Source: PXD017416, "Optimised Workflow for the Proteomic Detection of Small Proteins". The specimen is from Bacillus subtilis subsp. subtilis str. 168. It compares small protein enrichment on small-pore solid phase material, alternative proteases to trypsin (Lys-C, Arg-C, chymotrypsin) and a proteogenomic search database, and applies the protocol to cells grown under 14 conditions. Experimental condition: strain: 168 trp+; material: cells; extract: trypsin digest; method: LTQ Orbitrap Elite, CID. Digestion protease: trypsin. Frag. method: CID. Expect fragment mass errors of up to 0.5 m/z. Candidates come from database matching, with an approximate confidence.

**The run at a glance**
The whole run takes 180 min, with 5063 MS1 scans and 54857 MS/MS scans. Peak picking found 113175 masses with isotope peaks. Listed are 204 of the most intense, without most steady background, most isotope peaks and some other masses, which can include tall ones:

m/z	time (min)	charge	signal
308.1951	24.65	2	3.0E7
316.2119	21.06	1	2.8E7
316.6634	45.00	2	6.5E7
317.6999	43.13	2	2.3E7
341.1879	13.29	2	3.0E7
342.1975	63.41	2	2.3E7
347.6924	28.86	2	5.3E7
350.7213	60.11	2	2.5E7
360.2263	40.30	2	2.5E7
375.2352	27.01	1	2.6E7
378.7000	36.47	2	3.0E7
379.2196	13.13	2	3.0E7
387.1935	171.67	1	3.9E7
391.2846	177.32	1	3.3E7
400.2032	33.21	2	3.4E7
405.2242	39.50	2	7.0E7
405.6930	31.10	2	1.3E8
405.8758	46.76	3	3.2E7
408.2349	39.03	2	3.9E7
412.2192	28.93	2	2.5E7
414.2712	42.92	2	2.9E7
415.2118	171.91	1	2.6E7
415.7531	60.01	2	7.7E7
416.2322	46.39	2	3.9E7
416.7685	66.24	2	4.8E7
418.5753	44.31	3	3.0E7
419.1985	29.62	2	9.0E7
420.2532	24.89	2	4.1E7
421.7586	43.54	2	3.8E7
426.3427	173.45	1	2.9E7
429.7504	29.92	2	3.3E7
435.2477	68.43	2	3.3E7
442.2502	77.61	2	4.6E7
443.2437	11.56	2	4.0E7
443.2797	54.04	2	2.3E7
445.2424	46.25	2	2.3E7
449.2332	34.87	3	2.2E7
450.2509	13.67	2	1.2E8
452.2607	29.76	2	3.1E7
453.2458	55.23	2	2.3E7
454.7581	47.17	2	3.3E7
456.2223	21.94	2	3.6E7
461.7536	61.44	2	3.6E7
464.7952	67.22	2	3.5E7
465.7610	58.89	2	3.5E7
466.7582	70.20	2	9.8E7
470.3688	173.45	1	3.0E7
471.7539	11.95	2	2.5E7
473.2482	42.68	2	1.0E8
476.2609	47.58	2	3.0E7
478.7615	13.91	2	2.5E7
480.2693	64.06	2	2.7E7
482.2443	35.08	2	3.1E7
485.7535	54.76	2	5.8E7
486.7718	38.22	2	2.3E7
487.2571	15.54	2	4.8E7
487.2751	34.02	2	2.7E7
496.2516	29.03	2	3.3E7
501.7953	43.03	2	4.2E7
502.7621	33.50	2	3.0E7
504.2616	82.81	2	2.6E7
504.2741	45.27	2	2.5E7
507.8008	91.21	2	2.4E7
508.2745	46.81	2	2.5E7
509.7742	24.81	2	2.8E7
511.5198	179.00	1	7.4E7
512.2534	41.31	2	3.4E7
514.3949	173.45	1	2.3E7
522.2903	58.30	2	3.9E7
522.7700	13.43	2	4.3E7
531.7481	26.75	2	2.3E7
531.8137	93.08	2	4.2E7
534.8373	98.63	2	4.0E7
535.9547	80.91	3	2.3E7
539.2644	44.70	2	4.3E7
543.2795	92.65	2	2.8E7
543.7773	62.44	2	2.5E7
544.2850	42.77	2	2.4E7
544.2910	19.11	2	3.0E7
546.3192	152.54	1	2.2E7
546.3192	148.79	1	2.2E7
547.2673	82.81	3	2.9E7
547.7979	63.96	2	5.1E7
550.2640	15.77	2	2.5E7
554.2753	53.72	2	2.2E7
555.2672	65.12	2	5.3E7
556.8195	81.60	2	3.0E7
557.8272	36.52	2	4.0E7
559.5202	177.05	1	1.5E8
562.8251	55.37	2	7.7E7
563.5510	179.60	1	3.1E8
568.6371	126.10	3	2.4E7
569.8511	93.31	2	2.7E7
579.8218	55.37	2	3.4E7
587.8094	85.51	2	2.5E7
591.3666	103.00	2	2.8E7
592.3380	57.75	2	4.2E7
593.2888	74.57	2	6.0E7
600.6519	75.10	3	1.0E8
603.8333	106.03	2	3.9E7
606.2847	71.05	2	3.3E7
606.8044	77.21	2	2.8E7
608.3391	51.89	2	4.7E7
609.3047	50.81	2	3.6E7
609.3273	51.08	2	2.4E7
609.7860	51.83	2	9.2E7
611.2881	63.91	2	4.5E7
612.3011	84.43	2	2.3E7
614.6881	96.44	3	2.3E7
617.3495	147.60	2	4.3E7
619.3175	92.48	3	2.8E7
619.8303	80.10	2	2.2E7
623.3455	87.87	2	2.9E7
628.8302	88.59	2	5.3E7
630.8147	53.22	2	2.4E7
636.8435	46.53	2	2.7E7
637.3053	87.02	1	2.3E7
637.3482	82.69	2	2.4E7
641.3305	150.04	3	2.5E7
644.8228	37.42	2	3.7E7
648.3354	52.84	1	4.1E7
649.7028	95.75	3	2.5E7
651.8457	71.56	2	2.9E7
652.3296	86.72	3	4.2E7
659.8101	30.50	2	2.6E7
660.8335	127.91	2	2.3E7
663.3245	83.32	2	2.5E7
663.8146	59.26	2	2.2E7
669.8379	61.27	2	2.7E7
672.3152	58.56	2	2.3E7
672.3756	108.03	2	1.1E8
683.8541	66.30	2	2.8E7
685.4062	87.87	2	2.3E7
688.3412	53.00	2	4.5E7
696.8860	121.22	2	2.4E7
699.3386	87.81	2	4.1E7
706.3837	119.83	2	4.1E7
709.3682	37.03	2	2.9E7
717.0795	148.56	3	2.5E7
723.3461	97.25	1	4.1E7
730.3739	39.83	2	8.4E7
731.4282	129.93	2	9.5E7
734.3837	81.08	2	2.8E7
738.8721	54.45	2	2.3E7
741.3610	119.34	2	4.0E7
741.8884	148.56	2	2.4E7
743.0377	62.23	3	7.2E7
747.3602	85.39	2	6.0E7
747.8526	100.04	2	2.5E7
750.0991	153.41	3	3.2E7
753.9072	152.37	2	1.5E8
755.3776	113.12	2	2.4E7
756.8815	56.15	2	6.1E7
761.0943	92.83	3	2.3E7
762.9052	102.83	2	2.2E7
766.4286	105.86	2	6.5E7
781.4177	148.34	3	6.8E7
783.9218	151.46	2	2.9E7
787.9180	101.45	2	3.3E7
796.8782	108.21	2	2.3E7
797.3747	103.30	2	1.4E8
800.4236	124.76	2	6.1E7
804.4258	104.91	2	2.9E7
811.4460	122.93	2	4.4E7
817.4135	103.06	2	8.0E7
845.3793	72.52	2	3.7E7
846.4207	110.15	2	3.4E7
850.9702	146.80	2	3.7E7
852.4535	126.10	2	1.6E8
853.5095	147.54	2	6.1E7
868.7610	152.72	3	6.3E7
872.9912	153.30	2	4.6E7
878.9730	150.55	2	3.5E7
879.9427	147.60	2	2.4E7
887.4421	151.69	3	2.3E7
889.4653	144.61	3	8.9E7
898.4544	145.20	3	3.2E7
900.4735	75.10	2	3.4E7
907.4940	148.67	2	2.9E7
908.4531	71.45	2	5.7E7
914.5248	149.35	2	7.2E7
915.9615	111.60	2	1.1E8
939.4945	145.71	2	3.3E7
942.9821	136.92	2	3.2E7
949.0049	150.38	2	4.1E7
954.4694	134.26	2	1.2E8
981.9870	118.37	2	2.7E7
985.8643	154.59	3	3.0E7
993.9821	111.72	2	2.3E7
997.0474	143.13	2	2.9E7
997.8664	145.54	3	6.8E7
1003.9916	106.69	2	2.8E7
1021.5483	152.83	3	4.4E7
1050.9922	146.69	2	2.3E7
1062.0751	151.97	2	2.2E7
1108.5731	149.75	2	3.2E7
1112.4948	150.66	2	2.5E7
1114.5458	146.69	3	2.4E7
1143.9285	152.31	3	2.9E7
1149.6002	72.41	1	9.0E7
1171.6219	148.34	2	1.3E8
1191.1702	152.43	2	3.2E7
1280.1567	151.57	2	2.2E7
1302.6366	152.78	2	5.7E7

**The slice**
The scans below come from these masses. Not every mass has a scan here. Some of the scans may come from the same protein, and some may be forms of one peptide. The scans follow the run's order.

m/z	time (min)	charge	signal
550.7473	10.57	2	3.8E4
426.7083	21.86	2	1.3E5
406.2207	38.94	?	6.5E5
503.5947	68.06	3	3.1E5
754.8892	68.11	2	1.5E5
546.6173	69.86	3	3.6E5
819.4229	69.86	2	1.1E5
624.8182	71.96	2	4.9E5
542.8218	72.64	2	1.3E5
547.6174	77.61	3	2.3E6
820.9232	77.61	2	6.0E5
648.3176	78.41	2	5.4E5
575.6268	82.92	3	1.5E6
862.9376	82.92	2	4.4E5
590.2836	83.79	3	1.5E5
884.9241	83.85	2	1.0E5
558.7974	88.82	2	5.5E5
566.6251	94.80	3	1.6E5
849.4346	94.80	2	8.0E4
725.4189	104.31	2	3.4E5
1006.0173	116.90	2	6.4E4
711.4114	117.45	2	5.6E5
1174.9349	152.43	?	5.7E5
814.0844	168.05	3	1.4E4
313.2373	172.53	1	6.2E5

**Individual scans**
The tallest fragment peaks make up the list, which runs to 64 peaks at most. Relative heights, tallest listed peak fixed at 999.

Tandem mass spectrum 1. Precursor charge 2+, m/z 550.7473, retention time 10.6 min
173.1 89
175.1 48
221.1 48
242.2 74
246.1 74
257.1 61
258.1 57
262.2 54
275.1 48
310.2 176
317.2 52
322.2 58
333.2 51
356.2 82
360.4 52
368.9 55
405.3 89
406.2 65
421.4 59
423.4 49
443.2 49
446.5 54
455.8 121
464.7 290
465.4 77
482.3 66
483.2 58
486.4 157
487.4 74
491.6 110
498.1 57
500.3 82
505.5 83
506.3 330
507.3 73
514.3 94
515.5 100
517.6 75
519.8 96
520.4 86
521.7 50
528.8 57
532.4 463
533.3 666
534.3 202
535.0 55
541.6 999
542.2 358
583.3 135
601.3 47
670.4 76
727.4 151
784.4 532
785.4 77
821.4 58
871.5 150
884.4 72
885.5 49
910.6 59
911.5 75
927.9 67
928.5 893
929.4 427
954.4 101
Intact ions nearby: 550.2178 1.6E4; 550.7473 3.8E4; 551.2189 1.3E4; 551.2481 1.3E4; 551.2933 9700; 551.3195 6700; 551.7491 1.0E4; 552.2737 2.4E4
Top hit: TAGSGGSTGYDK
P(correct): 99%
Peak assignments: b2 (173.1), y2 (262.2), b4 (317.2), b5-H2O (356.2), y10-H2O++ (455.8), y10++ (464.7), y4 (482.3), b7-H2O or y11++ (500.3), parent-H2O++ (541.6), y5 (583.3), b8-H2O (601.3), y6 (670.4), y7 (727.4), y8 (784.4), y8 isotope (785.4), b10-H2O (821.4), y9 (871.5), y10-H2O (910.6), y10-NH3 (911.5), y10 (928.5), y10 isotope (929.4), b11 (954.4)

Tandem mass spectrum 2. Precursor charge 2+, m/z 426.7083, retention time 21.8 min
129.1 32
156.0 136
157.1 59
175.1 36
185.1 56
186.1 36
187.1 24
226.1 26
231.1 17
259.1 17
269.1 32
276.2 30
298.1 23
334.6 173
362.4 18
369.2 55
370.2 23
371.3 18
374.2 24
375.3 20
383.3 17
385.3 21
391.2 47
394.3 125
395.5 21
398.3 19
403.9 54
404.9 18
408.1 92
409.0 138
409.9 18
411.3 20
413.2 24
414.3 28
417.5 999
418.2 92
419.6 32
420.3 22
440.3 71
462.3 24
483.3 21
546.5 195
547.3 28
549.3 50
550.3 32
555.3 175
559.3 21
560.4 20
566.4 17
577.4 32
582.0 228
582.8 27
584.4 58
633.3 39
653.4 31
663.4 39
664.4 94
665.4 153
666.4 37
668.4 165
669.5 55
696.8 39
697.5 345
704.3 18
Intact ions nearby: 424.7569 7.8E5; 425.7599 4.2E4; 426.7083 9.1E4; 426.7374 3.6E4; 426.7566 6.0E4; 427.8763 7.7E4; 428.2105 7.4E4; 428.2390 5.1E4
Top hit: QFDSVEK
P(correct): 95%
Peak assignments: b3-NH3 (374.2), b3 (391.2), parent-H2O++ (417.5), y4 (462.3)

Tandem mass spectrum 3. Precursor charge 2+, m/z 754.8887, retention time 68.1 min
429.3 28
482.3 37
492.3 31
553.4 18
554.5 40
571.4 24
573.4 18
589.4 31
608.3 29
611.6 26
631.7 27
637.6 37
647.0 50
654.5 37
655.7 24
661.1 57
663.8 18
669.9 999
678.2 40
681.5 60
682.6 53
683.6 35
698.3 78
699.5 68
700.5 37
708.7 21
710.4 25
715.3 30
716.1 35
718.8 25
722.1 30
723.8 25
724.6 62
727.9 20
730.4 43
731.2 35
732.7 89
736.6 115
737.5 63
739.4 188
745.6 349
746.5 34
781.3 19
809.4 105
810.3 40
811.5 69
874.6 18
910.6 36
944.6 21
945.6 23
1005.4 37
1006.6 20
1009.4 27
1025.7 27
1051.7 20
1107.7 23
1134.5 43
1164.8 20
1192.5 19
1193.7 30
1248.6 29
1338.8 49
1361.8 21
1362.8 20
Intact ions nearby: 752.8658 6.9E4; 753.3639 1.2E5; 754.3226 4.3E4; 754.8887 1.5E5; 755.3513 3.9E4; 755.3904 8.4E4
Top hit: AVPSEDVLSEHLGR
P(correct): 99%
Peak assignments: y4 (482.3), y12++ (669.9), parent-H2O++ (745.6), y8 (910.6), b10-H2O (1009.4), y12 (1338.8)

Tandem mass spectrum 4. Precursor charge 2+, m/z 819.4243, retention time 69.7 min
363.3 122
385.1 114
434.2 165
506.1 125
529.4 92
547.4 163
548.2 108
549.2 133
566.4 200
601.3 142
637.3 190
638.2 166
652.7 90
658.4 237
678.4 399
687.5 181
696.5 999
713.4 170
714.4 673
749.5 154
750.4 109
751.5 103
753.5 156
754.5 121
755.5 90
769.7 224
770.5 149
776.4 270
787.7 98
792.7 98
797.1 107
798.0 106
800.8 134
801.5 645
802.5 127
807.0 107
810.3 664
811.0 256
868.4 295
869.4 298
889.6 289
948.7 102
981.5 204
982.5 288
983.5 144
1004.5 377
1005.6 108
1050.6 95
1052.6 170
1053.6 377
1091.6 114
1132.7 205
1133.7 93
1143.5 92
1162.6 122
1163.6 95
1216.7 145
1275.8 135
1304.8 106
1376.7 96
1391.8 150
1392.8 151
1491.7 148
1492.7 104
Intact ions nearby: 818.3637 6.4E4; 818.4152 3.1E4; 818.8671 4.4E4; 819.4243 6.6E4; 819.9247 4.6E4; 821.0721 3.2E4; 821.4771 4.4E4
Top hit: VFSGDKDLTQLATDK
P(correct): 99%
Peak assignments: y3 or a4 (363.3), y4 (434.2), y5 (547.4), y6-NH3 (658.4), y13++ (696.5), b7 (749.5), y7 (776.4), parent-H2O++ (810.3), y8 (889.6), y9 (1004.5), y9 isotope (1005.6), b10 (1091.6), y10 (1132.7), y10 isotope (1133.7), b12 (1275.8), y12 (1304.8), b13 (1376.7), y13 (1391.8), y13 isotope (1392.8), b14 (1491.7), b14 isotope (1492.7)

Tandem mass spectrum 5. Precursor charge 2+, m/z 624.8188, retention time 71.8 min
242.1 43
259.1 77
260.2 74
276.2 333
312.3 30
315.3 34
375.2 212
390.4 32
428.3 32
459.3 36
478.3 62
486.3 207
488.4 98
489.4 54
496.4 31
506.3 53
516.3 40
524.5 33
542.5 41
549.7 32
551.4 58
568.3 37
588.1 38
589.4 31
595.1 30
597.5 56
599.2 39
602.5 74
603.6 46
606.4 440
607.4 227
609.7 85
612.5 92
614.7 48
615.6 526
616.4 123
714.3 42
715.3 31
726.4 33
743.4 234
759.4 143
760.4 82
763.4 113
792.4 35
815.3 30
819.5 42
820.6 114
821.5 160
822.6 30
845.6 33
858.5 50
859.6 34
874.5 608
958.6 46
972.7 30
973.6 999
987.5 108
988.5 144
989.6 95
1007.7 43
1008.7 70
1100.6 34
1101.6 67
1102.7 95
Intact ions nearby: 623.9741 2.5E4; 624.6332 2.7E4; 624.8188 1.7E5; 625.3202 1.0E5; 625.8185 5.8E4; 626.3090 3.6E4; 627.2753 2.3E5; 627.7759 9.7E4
Top hit: FQVMQEPELK
P(correct): 99%
Peak assignments: y2-H2O (242.1), b2-NH3 (259.1), y2 (260.2), b2 (276.2), b3 (375.2), a4 (478.3), y4 (486.3), b4-H2O (488.4), b4 (506.3), y9++ (551.4), y5-H2O (597.5), a5 (606.4), y6-NH3 (726.4), y6 (743.4), b6 (763.4), y7 (874.5), y8 (973.6), y9 (1101.6), b9 (1102.7)

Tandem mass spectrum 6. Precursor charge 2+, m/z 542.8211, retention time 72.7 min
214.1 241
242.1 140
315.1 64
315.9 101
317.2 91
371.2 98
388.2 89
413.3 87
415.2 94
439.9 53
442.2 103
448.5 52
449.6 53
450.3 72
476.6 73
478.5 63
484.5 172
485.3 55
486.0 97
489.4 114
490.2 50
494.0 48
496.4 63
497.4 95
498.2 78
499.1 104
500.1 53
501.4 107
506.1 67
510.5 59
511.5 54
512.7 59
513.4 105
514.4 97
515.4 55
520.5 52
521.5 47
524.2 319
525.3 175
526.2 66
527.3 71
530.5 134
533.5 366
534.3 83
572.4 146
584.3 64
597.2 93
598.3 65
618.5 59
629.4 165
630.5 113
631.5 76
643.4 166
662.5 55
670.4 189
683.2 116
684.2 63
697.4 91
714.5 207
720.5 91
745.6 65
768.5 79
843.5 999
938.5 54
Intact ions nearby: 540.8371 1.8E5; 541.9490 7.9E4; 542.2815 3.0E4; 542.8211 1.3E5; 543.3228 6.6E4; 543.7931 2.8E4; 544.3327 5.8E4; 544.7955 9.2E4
Top hit: (cam)-AIEAAAIAGIK
P(correct): 80%
Other possibilities: none of these, 20%
Peak assignments: y3 (317.2), b3 (371.2), y4 (388.2), b4 (442.2), y5 (501.4), b5 (513.4), parent-H2O++ (533.5), y6 (572.4), b6 (584.3), y7 (643.4), b7 (697.4), y8 (714.5), b8 (768.5), y9 (843.5), b10 (938.5)

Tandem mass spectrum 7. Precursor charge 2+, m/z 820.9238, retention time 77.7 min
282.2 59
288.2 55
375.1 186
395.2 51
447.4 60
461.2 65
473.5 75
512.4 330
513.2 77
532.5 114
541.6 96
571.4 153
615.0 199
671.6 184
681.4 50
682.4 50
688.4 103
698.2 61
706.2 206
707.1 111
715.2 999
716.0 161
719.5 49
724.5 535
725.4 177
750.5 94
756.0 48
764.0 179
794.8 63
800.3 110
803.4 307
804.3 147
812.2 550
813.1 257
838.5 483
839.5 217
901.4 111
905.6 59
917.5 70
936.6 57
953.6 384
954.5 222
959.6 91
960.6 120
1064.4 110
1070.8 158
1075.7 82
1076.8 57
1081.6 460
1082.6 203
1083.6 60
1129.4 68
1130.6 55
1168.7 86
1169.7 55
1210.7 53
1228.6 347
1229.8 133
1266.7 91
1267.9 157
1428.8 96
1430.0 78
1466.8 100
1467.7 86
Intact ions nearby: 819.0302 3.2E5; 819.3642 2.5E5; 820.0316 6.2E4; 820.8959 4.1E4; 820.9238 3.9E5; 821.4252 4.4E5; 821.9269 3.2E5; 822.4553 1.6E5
Top hit: LVSLFQDNPDHSIR
P(correct): 99%
Peak assignments: b3-H2O (282.2), y2 (288.2), y4 (512.4), y4 isotope (513.2), a5 or y9-H2O++ (532.5), y9++ (541.6), y10++ (615.0), y11++ or b6-NH3 (671.6), b6 (688.4), y12++ (715.2), y6 (724.5), y6 isotope (725.4), b7 (803.4), b7 isotope (804.3), parent-H2O++ (812.2), y7 (838.5), y7 isotope (839.5), b8 (917.5), y8 (953.6), y8 isotope (954.5), y9-NH3 (1064.4), y9 (1081.6), y9 isotope (1082.6), y10-H2O (1210.7), y10 (1228.6), y10 isotope (1229.8), b11 (1266.7), y12 (1428.8), y12 isotope (1430.0), b13 (1466.8), b13 isotope (1467.7)

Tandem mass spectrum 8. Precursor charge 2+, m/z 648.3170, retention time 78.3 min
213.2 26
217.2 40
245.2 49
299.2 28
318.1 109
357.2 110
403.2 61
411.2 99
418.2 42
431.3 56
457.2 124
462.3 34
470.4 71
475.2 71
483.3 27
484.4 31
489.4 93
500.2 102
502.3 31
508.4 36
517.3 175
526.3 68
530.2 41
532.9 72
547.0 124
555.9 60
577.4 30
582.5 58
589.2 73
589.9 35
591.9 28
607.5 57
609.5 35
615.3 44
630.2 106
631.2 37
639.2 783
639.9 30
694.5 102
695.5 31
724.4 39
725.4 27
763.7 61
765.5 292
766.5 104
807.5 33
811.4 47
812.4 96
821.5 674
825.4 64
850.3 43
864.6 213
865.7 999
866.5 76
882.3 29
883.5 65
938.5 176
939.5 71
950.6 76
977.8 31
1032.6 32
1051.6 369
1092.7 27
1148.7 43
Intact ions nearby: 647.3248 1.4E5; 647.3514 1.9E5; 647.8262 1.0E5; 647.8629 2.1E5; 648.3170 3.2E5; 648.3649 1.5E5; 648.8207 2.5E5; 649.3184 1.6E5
Top hit: LMTEPDFTSVR
P(correct): 99%
Peak assignments: a2 (217.2), b2 (245.2), a3 (318.1), y7++ (411.2), b4-H2O (457.2), y4 (462.3), b4 (475.2), y9-H2O++ (517.3), y10++ (591.9), y5 (609.5), parent-H2O++ (639.2), y6 (724.4), y7 (821.5), y8 (950.6), y9 (1051.6)

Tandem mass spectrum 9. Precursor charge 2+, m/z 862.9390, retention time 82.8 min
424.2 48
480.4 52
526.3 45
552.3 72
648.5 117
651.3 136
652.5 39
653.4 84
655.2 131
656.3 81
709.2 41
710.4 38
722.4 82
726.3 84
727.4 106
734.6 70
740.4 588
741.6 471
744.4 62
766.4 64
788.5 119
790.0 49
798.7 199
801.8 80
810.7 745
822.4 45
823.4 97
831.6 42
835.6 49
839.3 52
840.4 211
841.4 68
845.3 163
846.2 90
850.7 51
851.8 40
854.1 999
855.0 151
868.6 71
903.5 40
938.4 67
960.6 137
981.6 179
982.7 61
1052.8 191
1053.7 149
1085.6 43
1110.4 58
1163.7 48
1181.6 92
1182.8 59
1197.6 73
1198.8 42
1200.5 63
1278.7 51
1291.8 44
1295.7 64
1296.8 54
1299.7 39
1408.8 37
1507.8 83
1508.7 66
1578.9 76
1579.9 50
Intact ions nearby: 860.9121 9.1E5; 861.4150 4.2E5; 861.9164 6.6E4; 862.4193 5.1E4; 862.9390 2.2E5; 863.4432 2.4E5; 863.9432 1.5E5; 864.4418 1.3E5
Top hit: ENWNEALKPYYVAK
P(correct): 99%
Peak assignments: y4 (480.4), b4-H2O (526.3), y11++ (648.5), b5-H2O (655.2), y6-H2O (722.4), b6-H2O (726.3), b6-NH3 (727.4), y6 (740.4), b6 (744.4), y13++ (798.7), b7-H2O (839.3), b7-NH3 (840.4), b7-NH3 isotope (841.4), parent-H2O++ (854.1), y7 (868.6), y8 (981.6), y8 isotope (982.7), y9 (1052.8), y9 isotope (1053.7), y10-H2O (1163.7), y10 (1181.6), y10 isotope (1182.8), y11-NH3 (1278.7), y11 (1295.7), y11 isotope (1296.8), b11 (1408.8), b12 (1507.8), b12 isotope (1508.7)

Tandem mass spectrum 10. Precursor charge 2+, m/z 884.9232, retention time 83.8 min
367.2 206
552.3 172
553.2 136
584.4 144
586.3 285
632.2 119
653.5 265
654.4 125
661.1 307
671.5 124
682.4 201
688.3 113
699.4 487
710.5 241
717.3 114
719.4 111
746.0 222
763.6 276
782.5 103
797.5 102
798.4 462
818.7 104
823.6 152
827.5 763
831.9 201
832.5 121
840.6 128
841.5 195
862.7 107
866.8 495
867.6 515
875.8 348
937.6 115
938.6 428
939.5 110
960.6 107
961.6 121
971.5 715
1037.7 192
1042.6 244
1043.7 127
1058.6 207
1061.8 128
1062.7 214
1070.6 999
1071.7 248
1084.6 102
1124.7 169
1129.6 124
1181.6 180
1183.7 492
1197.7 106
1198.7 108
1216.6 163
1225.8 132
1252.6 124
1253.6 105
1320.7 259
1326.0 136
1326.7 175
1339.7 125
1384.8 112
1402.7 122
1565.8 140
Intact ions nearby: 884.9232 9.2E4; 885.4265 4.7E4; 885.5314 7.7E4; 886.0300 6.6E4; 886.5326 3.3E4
Top hit: DYGLHIVSSDESVYGK
P(correct): 99%
Peak assignments: y3 (367.2), b5 (586.3), y12++ (661.1), y6 (682.4), b6 (699.4), y14++ (746.0), y7 (797.5), b7 (798.4), y15++ (827.5), parent-H2O++ (875.8), y9 (971.5), y10 (1070.6), y10 isotope (1071.7), y11 (1183.7), b11-H2O (1198.7), b11 (1216.6), y12 (1320.7), b13 (1402.7), b14 (1565.8)

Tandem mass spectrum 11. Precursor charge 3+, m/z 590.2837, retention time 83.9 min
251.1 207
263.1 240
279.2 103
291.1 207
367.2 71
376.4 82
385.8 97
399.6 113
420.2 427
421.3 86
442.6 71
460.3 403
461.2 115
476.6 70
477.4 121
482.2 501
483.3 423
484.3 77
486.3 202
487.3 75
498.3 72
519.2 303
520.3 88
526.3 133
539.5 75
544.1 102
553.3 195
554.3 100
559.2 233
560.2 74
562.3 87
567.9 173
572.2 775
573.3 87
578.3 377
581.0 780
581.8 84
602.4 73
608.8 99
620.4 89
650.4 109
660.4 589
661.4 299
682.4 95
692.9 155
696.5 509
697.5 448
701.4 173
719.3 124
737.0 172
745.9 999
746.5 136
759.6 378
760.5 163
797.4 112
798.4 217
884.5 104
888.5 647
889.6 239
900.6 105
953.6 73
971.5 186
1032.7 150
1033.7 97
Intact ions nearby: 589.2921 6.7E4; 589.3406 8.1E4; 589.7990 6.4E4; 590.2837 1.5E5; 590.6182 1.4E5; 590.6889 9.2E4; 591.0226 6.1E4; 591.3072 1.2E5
Same neutral mass as scan 10, at another charge and at about the same time. Recurring here: scan 10's b7, y3, y6, y7, y9 and y14++.
Top hit: DYGLHIVSSDESVYGK
P(correct): 99%
Peak assignments: a2 (251.1), b2 (279.2), y3 (367.2), b7++ or y7++ (399.6), y8++ (442.6), y9++ (486.3), b10++ (544.1), y5 (553.3), b11++ (608.8), y6 (682.4), b13-H2O++ (692.9), y14++ (745.9), y7 (797.4), b7 (798.4), y8 (884.5), y9-H2O (953.6), y9 (971.5)

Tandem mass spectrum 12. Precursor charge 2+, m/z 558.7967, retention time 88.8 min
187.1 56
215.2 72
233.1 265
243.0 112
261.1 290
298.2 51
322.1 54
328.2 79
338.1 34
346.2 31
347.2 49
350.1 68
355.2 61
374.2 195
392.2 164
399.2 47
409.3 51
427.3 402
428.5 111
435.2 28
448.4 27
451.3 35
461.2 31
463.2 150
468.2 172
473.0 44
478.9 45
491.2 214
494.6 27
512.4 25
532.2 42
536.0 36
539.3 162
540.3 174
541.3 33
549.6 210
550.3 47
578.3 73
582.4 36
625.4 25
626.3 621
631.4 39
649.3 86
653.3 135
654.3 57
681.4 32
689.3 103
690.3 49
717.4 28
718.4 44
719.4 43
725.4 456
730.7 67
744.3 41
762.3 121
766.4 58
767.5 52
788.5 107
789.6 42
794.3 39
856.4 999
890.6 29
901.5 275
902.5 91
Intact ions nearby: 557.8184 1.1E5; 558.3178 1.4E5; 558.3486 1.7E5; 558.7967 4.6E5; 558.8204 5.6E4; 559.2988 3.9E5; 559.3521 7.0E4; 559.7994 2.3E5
Top hit: FIMVSALQAH
P(correct): 99%
Peak assignments: a2 (233.1), b2-H2O (243.0), b2 (261.1), y3-NH3 (338.1), y3 (355.2), b3-H2O (374.2), b3 (392.2), a4 (463.2), y4 (468.2), b4 (491.2), y5 (539.3), parent-H2O++ (549.6), b5 (578.3), y6 (626.3), b6 (649.3), y7 (725.4), b7-H2O (744.3), b7 (762.3), y8 (856.4)

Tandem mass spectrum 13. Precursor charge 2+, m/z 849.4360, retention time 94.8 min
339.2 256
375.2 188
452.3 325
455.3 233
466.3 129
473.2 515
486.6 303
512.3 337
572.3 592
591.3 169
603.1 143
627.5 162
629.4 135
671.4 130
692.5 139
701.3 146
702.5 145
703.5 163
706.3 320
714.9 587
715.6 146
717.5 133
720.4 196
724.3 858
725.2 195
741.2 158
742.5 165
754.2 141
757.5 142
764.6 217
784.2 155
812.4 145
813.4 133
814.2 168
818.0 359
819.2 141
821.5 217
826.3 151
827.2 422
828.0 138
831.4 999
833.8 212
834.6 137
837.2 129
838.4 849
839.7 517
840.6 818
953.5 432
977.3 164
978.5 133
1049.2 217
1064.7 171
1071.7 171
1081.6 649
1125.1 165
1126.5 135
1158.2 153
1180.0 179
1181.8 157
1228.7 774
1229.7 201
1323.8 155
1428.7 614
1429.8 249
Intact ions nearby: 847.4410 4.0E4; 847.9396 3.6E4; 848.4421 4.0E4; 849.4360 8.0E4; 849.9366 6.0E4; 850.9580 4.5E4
Compared with scan 7, the neutral mass is about 57.02 Da heavier. The peaks in common include that scan's y4, y6, y7, y8, y9, y10, y12 and y12++.
Top hit: (cam)-LVSLFQDNPDHSIR
P(correct): 85%
Other possibilities: none of these, 15%
Peak assignments: b3-H2O (339.2), y3 (375.2), b4-H2O (452.3), y4 (512.3), y11++ (671.4), y12++ (714.9), a6 (717.5), y6 (724.3), y6 isotope (725.2), y13++ (764.6), y7 (838.4), parent-H2O++ (840.6), y8 (953.5), y9 (1081.6), y10 (1228.7), y10 isotope (1229.7), y12 (1428.7), y12 isotope (1429.8)

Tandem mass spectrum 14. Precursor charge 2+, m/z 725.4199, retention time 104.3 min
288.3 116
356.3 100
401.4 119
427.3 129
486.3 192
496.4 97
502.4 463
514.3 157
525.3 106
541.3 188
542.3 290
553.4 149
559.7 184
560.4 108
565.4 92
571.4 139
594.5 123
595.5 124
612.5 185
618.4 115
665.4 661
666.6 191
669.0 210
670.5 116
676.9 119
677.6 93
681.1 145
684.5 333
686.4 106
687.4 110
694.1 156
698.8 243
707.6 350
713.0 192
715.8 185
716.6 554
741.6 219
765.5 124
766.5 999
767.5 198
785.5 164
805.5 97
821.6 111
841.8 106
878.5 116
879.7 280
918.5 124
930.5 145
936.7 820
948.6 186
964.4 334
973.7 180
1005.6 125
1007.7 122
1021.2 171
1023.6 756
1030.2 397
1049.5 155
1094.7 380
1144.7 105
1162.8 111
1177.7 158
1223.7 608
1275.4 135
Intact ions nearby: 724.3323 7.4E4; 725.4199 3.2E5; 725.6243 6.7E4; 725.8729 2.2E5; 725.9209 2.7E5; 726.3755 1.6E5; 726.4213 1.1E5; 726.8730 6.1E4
Top hit: ILEASGLTYTIIR
P(correct): 99%
Peak assignments: y2 (288.3), b3 (356.3), y3 (401.4), b4 (427.3), a5 (486.3), b5-H2O (496.4), y4 (502.4), b5 (514.3), b6-H2O (553.4), b6 (571.4), y11++ (612.5), y5 (665.4), y5 isotope (666.6), y12++ (669.0), b7 (684.5), parent-H2O++ (716.6), y6 (766.5), b8 (785.5), y7 (879.7), b9-H2O (930.5), y8 (936.7), b9 (948.6), y9 (1023.6), b10 (1049.5), y10 (1094.7), b11-H2O (1144.7), b11 (1162.8), y11 (1223.7)

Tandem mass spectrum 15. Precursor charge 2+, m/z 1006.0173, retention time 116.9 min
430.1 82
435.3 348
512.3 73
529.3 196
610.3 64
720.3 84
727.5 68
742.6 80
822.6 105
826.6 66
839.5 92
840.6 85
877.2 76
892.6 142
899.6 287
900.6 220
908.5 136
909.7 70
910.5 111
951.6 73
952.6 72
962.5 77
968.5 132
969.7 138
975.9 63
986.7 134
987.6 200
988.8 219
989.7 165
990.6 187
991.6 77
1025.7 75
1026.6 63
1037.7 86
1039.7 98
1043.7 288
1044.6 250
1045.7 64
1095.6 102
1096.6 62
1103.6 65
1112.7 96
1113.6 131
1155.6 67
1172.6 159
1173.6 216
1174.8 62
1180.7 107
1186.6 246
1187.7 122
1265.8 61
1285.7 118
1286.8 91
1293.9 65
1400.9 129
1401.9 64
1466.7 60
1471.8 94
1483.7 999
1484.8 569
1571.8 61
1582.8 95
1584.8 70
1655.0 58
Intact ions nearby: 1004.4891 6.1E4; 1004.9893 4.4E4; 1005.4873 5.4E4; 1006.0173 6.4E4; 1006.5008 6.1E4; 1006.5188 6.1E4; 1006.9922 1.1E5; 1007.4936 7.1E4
Top hit: GAEAVLANLEGSPEEIAAAAK
P(correct): 90%
Peak assignments: b9-NH3 (822.6), b9 (839.5), y9 (899.6), b10-NH3 (951.6), b10 (968.5), y10-NH3 (969.7), y10 (986.7), y11 (1043.7), b12-NH3 (1095.6), b12-NH3 isotope (1096.6), b12 (1112.7), y12-NH3 (1155.6), y12 (1172.6), y13 (1285.7), y13 isotope (1286.8)

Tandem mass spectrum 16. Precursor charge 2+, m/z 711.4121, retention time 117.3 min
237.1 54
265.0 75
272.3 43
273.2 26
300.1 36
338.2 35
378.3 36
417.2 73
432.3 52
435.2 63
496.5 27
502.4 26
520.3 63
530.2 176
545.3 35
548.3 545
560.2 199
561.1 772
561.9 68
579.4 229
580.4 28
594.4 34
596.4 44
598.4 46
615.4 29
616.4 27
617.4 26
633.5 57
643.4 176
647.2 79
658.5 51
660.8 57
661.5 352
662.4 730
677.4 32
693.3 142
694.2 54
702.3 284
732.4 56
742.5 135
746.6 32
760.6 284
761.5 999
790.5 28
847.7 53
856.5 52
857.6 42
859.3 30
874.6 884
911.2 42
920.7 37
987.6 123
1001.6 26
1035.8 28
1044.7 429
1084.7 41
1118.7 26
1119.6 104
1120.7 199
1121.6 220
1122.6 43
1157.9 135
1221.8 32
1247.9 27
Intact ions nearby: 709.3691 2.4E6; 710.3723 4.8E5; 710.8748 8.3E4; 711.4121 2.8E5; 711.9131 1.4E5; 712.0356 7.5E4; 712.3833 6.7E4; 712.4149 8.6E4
Top hit: TYIGLIVNPLYR
P(correct): 99%
Peak assignments: a2 (237.1), b2 (265.0), y2 (338.2), b3 (378.3), b4-H2O (417.2), b4 (435.2), a5 (520.3), b5-H2O or y4-H2O (530.2), b5 or y4 (548.3), y10++ (579.4), b6-H2O (643.4), b6 (661.5), y5 (662.4), parent-H2O++ (702.3), b7-H2O (742.5), b7 (760.6), y6 (761.5), y7 (874.6), y8 (987.6), y9 (1044.7), b10 (1084.7), y10 (1157.9), b11 (1247.9)

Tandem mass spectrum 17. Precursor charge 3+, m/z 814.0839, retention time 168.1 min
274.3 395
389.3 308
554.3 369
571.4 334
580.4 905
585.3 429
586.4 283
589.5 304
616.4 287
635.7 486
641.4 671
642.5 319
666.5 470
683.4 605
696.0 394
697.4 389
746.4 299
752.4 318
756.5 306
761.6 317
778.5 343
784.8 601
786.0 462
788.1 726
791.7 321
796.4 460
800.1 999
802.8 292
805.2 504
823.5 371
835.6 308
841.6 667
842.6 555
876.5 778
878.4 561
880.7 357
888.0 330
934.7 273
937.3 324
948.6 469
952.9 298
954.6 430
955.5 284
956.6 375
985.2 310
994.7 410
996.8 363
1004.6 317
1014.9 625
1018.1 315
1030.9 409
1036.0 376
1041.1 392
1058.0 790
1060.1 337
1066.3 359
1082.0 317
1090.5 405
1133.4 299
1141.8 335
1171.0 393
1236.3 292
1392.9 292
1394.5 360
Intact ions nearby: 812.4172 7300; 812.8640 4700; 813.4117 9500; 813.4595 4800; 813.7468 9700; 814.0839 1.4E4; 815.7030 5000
Top hit: none found

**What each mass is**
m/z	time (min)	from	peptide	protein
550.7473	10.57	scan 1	TAGSGGSTGYDK	yhfK
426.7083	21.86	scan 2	QFDSVEK	polA
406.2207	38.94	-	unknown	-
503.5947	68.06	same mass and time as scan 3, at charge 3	AVPSEDVLSEHLGR	polA
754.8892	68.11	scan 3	AVPSEDVLSEHLGR	polA
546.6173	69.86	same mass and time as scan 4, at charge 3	VFSGDKDLTQLATDK	polA
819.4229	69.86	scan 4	VFSGDKDLTQLATDK	polA
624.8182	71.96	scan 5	FQVMQEPELK	yfmK
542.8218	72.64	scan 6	(cam)-AIEAAAIAGIK (uncertain)	yhfK, if the peptide is right
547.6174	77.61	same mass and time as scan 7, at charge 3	LVSLFQDNPDHSIR	yhfK
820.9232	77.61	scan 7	LVSLFQDNPDHSIR	yhfK
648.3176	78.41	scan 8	LMTEPDFTSVR	yfmK
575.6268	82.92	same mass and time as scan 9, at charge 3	ENWNEALKPYYVAK	yhfK
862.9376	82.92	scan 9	ENWNEALKPYYVAK	yhfK
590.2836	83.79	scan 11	DYGLHIVSSDESVYGK	polA
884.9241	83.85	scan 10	DYGLHIVSSDESVYGK	polA
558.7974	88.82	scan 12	FIMVSALQAH	yhfK
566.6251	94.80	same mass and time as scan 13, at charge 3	(cam)-LVSLFQDNPDHSIR	yhfK
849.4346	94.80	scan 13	(cam)-LVSLFQDNPDHSIR	yhfK
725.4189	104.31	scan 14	ILEASGLTYTIIR	yhfK
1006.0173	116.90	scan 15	GAEAVLANLEGSPEEIAAAAK	yhfK
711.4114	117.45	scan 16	TYIGLIVNPLYR	yfmK
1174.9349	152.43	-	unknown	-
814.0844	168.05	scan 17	unknown	-
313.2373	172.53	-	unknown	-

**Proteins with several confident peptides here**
- Scans 1, 7, 9, 12, 13, 14 and 15: 6 peptides of Uncharacterized sugar epimerase YhfK (yhfK, O07609). These scans cover residues 16-29, 45-65, 73-84, 108-117, 120-133 and 139-151 of its 214 residues. Scan 6 may belong here too.
- Scans 2, 3, 4, 10 and 11: 4 peptides of DNA polymerase I (polA, O34996). These scans cover residues 132-146, 209-215, 420-435 and 440-453 of its 880 residues.
- Scans 5, 8 and 16: 3 peptides of Uncharacterized N-acetyltransferase YfmK (yfmK, O34536). These scans cover residues 7-16, 74-85 and 97-107 of its 148 residues.